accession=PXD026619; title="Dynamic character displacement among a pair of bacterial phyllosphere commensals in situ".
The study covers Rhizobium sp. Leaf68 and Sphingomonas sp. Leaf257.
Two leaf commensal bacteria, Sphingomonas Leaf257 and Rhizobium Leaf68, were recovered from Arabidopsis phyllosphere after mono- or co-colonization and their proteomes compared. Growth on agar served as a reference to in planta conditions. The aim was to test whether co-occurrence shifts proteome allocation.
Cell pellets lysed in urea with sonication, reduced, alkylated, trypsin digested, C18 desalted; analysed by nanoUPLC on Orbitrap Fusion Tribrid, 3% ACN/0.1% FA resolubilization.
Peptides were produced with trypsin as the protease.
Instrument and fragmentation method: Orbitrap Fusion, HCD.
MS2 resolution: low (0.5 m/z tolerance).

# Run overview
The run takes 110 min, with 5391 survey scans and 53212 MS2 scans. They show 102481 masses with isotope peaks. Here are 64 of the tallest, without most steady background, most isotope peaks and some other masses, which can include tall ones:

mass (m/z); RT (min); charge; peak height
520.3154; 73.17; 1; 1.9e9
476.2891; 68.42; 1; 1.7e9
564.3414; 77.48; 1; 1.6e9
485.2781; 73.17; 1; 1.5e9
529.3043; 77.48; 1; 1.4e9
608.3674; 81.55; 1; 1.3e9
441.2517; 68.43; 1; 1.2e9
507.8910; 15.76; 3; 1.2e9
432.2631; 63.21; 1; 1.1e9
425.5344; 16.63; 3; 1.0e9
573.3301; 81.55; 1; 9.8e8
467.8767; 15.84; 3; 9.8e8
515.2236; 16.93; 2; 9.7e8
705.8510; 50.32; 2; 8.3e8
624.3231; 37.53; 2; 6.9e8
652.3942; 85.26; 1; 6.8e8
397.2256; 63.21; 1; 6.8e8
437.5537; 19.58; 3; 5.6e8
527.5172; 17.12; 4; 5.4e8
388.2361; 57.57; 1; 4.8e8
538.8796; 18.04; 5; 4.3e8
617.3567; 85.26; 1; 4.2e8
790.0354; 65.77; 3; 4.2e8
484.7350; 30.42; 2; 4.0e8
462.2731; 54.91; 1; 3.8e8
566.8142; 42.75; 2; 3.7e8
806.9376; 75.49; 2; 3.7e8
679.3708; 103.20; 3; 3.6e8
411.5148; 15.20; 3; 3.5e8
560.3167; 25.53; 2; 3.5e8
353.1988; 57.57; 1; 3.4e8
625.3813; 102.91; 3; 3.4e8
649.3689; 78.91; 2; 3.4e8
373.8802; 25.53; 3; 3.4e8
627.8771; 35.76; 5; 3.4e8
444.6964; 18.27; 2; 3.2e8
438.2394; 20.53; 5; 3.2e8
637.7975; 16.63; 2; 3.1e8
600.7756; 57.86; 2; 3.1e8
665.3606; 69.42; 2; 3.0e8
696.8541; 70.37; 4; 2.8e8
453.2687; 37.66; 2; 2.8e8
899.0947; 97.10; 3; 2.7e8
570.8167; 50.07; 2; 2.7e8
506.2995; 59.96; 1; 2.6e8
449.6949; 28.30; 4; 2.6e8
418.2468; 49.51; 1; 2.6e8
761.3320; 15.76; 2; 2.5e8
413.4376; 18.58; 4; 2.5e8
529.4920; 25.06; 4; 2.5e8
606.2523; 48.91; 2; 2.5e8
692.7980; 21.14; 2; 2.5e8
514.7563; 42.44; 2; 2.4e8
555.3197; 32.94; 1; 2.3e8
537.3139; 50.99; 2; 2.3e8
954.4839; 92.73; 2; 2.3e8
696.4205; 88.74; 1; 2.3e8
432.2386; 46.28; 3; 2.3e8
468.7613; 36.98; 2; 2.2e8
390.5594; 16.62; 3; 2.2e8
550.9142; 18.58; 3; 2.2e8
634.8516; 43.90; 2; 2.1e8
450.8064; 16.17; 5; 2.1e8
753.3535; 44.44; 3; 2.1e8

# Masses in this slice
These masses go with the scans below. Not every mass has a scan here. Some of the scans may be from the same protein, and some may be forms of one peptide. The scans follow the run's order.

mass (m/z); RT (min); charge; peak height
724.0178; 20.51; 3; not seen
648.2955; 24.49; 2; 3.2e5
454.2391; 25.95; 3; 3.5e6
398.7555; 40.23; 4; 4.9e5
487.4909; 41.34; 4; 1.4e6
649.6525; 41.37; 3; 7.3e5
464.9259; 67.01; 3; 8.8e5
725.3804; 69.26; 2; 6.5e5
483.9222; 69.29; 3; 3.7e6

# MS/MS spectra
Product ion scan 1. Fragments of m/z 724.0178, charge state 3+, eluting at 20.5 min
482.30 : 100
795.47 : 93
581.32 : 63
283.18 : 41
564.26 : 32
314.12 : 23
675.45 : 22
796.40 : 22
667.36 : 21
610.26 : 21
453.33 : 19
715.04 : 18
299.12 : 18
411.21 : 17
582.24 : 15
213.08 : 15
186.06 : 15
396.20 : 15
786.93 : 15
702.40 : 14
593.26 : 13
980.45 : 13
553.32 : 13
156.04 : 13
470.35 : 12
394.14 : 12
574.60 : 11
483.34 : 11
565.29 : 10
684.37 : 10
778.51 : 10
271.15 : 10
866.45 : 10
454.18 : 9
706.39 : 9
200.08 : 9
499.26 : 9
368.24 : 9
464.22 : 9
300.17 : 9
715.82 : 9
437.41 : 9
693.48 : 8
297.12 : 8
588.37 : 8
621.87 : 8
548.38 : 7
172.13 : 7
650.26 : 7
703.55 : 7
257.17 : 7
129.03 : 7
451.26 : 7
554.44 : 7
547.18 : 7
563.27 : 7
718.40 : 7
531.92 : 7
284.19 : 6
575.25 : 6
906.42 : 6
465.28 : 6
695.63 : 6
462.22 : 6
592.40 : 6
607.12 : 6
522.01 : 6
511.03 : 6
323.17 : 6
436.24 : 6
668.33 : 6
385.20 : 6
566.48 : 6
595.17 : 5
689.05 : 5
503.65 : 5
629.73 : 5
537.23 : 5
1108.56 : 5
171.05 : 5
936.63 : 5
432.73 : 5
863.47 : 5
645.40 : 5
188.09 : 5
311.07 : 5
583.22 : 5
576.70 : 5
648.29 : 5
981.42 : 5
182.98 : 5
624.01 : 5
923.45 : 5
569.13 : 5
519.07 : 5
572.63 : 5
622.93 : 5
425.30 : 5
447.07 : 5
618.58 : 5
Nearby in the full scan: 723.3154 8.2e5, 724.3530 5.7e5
Likeliest peptide: unassigned

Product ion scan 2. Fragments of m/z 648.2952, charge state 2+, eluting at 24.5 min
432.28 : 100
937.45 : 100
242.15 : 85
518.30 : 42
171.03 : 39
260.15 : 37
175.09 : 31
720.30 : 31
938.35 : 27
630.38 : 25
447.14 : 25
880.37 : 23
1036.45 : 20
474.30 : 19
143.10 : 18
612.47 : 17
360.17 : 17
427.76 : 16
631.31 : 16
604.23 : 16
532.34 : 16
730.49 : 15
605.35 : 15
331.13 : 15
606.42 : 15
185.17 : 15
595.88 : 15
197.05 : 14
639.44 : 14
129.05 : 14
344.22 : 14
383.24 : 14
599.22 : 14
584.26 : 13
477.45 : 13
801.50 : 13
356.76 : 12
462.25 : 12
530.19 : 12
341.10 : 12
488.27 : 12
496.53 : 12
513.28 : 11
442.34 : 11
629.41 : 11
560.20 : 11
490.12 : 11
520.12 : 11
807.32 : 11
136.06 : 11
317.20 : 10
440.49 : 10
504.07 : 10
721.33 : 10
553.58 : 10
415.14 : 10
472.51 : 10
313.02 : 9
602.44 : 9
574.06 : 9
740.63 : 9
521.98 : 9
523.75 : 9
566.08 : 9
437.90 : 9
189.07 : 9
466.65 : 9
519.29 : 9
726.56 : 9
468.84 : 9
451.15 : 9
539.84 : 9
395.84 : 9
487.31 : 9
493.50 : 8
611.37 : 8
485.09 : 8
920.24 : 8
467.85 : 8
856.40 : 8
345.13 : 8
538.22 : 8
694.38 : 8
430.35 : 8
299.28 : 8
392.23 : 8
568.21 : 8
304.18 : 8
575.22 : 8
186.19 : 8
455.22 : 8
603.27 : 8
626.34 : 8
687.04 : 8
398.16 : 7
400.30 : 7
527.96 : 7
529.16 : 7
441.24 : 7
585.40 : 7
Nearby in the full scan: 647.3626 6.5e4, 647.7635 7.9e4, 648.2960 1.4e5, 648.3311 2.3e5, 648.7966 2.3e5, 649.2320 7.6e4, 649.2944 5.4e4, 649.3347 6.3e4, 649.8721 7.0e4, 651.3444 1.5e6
Likeliest peptide: STAVGC[+57.0215]AMASNAR - 0.99
Labelled peaks: 171.03: b2-H2O, 175.09: y1, 189.07: b2, 242.15: b3-H2O, 260.15: b3, 331.13: a4, 341.10: b4-H2O, 360.17: y3, 398.16: b5-H2O, 447.14: y4, 518.30: y5, 519.29: y5 M+1, 639.44: precursor-H2O++, 720.30: y7, 721.33: y7 M+1, 880.37: y8, 937.45: y9, 938.35: y9 M+1, 1036.45: y10

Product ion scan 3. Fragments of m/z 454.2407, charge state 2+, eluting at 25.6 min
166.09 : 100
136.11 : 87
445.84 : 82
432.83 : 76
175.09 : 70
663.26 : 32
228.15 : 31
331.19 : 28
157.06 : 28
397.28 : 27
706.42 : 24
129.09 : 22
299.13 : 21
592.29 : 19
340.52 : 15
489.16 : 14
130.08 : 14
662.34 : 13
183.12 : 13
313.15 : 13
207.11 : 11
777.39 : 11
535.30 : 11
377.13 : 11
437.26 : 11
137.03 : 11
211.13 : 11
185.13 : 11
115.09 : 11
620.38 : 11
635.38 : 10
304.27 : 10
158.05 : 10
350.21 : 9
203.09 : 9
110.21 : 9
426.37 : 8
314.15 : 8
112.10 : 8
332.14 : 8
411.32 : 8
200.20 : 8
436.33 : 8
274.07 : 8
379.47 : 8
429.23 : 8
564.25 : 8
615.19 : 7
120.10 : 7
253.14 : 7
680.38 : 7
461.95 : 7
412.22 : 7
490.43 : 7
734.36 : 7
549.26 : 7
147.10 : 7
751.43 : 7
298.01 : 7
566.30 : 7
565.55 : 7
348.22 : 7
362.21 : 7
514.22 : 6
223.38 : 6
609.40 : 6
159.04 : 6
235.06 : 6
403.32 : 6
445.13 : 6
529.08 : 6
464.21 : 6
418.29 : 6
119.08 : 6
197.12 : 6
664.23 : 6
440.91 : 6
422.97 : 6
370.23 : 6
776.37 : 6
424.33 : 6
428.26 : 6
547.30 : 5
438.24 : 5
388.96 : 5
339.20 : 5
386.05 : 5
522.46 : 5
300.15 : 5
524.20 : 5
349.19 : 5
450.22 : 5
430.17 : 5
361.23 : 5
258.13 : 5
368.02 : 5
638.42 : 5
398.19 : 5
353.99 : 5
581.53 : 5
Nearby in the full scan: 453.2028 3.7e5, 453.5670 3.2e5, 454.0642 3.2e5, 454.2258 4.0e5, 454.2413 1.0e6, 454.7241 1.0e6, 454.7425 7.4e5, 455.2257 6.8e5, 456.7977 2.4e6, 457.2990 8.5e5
Likeliest peptide: RAAYEAAR - 0.80
Labelled peaks: 129.09: a1, 136.11: immonium Y, 157.06: y1-H2O, 175.09: y1, 200.20: a2, 211.13: b2-NH3, 228.15: b2, 299.13: b3, 428.26: y4-H2O, 429.23: y4-NH3, 592.29: y5-NH3, 662.34: b6, 663.26: y6-NH3, 664.23: y6-NH3 M+1, 680.38: y6, 734.36: y7-NH3, 751.43: y7

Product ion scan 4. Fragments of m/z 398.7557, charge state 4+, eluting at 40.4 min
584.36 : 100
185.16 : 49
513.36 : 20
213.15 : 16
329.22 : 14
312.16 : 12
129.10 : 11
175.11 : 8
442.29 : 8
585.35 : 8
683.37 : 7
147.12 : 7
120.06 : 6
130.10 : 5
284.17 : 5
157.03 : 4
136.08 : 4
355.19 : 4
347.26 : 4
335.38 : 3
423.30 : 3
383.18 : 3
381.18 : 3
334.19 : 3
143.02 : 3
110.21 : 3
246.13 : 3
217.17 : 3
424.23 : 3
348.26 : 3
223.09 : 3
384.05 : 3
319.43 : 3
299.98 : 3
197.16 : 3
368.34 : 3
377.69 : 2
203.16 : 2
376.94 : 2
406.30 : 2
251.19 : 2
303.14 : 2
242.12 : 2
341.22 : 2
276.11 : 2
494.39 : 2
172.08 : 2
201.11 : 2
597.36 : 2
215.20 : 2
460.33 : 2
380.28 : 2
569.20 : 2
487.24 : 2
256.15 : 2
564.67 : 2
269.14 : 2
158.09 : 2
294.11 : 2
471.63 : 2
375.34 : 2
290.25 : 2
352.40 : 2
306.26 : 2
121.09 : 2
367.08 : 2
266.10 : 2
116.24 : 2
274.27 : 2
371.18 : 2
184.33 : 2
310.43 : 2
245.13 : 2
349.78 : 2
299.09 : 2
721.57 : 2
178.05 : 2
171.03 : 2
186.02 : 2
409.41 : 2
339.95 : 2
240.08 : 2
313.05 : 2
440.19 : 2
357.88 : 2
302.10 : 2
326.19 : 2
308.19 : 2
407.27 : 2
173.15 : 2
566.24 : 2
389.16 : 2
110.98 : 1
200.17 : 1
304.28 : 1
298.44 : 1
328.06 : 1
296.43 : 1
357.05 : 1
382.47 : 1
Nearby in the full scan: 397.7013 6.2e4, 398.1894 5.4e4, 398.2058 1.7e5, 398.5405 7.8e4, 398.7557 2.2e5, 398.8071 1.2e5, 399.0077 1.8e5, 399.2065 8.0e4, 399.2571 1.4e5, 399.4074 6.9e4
Likeliest peptide: no reliable match

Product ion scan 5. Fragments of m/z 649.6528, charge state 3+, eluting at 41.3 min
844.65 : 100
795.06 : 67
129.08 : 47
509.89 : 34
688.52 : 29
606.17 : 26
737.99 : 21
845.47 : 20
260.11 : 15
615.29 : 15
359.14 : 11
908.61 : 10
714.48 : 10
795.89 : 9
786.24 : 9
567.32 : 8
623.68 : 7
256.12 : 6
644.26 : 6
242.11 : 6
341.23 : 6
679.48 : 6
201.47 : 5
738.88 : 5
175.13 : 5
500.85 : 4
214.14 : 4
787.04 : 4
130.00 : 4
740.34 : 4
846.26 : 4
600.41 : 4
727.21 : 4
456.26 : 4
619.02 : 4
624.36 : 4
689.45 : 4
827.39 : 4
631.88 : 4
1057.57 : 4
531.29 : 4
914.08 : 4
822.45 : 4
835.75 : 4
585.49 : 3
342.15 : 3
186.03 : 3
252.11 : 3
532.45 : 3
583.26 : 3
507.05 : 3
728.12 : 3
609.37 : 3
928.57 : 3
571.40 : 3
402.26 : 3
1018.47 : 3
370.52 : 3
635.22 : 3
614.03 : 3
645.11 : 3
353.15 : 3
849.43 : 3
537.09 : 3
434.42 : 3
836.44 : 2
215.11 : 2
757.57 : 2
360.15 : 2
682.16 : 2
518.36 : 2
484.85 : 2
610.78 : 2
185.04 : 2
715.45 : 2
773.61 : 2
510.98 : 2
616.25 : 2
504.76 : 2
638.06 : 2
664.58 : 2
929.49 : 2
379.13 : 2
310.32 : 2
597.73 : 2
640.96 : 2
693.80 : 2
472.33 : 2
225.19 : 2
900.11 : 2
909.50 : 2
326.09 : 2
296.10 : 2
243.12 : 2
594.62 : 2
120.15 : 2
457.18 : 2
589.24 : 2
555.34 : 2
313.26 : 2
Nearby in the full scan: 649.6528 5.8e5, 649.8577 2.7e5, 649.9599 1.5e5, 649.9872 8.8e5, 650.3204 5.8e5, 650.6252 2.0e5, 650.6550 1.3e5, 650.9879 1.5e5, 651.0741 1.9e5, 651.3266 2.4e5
Likeliest peptide: MKVNVEIDC[+57.0215]TPEEARR - 0.99
Labelled peaks: 175.13: y1, 260.11: b2, 359.14: b3, 360.15: b3 M+1, 402.26: y3, 509.89: y8++, 531.29: y4, 606.17: y15+++, 615.29: y10-NH3++ or y10-H2O++, 688.52: y11++, 737.99: y12++, 795.06: y13++, 844.65: y14++, 908.61: y15++, 1018.47: y8

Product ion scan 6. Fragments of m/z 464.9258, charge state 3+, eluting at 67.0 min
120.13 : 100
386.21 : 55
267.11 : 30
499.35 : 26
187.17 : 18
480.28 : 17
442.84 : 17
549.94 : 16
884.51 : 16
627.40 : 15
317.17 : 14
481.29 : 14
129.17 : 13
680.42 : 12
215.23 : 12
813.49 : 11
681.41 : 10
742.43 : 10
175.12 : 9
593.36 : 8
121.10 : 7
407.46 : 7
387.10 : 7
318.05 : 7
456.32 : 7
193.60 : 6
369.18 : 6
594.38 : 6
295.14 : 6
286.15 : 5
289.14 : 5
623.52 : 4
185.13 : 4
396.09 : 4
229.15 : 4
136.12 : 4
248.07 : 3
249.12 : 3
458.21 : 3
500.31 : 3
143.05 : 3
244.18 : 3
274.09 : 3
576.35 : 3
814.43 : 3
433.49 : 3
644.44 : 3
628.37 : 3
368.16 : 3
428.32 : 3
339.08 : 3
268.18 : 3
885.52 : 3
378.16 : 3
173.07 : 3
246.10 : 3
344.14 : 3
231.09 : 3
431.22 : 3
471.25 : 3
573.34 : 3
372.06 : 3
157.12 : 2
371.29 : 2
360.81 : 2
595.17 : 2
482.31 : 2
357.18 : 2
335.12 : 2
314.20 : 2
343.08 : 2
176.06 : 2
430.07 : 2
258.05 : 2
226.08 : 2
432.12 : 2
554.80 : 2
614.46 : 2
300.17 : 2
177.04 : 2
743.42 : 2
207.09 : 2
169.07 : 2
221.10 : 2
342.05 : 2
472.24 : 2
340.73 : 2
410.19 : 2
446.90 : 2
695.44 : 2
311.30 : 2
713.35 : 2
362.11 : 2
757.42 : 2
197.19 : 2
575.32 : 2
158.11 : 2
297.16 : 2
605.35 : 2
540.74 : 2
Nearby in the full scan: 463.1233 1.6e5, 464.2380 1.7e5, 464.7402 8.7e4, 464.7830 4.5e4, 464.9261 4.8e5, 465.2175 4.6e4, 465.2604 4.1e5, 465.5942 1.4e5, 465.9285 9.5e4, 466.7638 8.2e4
Likeliest peptide: FFTLAADKLPGGR - 0.99
Labelled peaks: 120.13: immonium F, 157.12: y1-H2O, 175.12: y1, 267.11: a2, 289.14: y3, 295.14: b2, 314.20: y6++, 317.17: b6-H2O++, 378.16: b3-H2O, 386.21: y4, 387.10: y4 M+1, 442.84: y9++, 499.35: y5, 500.31: y5 M+1, 549.94: y11++, 627.40: y6, 628.37: y6 M+1, 742.43: y7, 743.42: y7 M+1, 813.49: y8, 814.43: y8 M+1, 884.51: y9, 885.52: y9 M+1

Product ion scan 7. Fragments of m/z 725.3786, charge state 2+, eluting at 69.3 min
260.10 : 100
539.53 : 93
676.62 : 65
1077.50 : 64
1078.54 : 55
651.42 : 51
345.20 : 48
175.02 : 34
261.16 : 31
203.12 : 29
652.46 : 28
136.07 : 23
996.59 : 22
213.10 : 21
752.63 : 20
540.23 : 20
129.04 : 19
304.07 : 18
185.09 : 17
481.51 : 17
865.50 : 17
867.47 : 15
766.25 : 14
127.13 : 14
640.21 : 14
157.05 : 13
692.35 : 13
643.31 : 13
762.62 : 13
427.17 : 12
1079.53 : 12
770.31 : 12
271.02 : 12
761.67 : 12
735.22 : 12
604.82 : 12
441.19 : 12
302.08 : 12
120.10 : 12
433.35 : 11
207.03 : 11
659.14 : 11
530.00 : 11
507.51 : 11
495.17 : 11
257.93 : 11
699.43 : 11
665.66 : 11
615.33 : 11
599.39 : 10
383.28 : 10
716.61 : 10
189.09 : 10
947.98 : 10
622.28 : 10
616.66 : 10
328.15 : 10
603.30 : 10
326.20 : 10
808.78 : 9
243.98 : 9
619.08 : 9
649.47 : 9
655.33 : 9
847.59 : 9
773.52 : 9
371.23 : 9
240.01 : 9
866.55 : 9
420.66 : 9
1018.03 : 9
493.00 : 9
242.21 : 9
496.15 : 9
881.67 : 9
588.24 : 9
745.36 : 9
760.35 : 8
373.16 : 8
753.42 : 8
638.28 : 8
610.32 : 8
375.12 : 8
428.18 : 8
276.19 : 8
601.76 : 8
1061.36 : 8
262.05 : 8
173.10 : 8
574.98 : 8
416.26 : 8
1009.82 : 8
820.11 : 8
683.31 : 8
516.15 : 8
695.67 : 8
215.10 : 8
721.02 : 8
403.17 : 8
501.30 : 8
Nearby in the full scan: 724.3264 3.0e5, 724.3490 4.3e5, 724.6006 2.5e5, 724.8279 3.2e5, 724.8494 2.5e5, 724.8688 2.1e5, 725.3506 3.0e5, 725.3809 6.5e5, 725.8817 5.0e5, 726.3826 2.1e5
Likeliest peptide: AMGLPDLTPIHER - 0.99
Labelled peaks: 175.02: y1 or a2, 185.09: b2-H2O, 203.12: b2, 242.21: b3-H2O, 260.10: b3, 304.07: y2, 345.20: a4, 373.16: b4, 441.19: y3, 539.53: y9++, 651.42: y5, 652.46: y5 M+1, 716.61: precursor-H2O++, 865.50: y7, 866.55: y7 M+1, 1077.50: y9, 1078.54: y9 M+1

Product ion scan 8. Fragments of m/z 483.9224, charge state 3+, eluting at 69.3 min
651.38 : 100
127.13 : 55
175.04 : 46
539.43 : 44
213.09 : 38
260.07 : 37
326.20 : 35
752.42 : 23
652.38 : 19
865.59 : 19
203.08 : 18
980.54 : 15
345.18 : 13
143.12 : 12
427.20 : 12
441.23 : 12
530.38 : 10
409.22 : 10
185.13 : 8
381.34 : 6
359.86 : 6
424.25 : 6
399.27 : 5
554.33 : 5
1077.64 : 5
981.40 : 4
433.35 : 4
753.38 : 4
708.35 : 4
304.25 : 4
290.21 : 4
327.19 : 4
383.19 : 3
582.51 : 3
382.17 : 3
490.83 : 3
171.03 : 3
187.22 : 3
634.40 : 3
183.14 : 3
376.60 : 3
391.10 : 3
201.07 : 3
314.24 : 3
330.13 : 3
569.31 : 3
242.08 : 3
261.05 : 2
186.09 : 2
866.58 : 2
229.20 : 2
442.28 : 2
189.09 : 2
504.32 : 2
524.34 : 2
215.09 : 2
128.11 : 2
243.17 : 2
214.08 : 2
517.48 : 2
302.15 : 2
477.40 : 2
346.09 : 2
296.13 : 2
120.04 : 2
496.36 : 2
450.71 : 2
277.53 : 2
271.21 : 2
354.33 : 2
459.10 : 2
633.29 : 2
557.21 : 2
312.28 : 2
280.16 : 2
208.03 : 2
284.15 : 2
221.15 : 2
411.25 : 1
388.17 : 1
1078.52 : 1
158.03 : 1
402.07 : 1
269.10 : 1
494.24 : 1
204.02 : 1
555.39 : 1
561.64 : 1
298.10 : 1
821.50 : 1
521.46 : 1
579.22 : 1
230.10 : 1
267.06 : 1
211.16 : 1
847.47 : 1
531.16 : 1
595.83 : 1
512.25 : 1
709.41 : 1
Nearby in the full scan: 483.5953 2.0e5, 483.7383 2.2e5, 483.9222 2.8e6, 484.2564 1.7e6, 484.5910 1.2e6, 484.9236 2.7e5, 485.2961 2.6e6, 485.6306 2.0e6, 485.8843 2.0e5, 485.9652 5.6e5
Same neutral mass as scan 7, at another charge and at about the same time. Shared peaks include that scan's b2, b3, y2, y3, y5, y7, y9 and y9++.
Likeliest peptide: AMGLPDLTPIHER - 0.99
Labelled peaks: 175.04: y1, 185.13: b2-H2O, 203.08: b2, 242.08: b3-H2O, 260.07: b3, 304.25: y2, 326.20: y5++, 345.18: a4, 433.35: y7++, 441.23: y3, 490.83: y8++, 530.38: y9-H2O++, 539.43: y9++, 554.33: y4, 555.39: y4 M+1, 651.38: y5, 652.38: y5 M+1, 752.42: y6, 753.38: y6 M+1, 865.59: y7, 866.58: y7 M+1, 980.54: y8, 981.40: y8 M+1, 1077.64: y9, 1078.52: y9 M+1

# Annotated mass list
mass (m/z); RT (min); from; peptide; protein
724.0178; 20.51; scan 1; unknown; -
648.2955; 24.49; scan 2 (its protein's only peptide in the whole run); STAVGC[+57.0215]AMASNAR; CAP domain-containing protein (A0ABU5LUM8) (rests on one peptide)
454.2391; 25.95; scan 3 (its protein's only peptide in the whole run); RAAYEAAR (uncertain); Probable branched-chain-amino-acid aminotransferase (A0A7Y2W3Z3), if the peptide is right (rests on one peptide)
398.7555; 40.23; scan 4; unknown; -
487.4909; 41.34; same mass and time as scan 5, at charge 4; MKVNVEIDC[+57.0215]TPEEARR; Uncharacterized protein (A0A147JCX8)
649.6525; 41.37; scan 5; MKVNVEIDC[+57.0215]TPEEARR; Uncharacterized protein (A0A147JCX8)
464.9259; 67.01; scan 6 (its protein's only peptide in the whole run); FFTLAADKLPGGR; parC (rests on one peptide)
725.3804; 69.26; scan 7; AMGLPDLTPIHER; Uncharacterized protein (A0A147JCX8)
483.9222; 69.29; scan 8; AMGLPDLTPIHER; Uncharacterized protein (A0A147JCX8)

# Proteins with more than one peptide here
- Scans 5, 7 and 8: 2 peptides of Uncharacterized protein (HKX05_11580, A0A147JCX8, Sphingomonas sanguinis). These scans cover residues 1-29 of its 74 residues.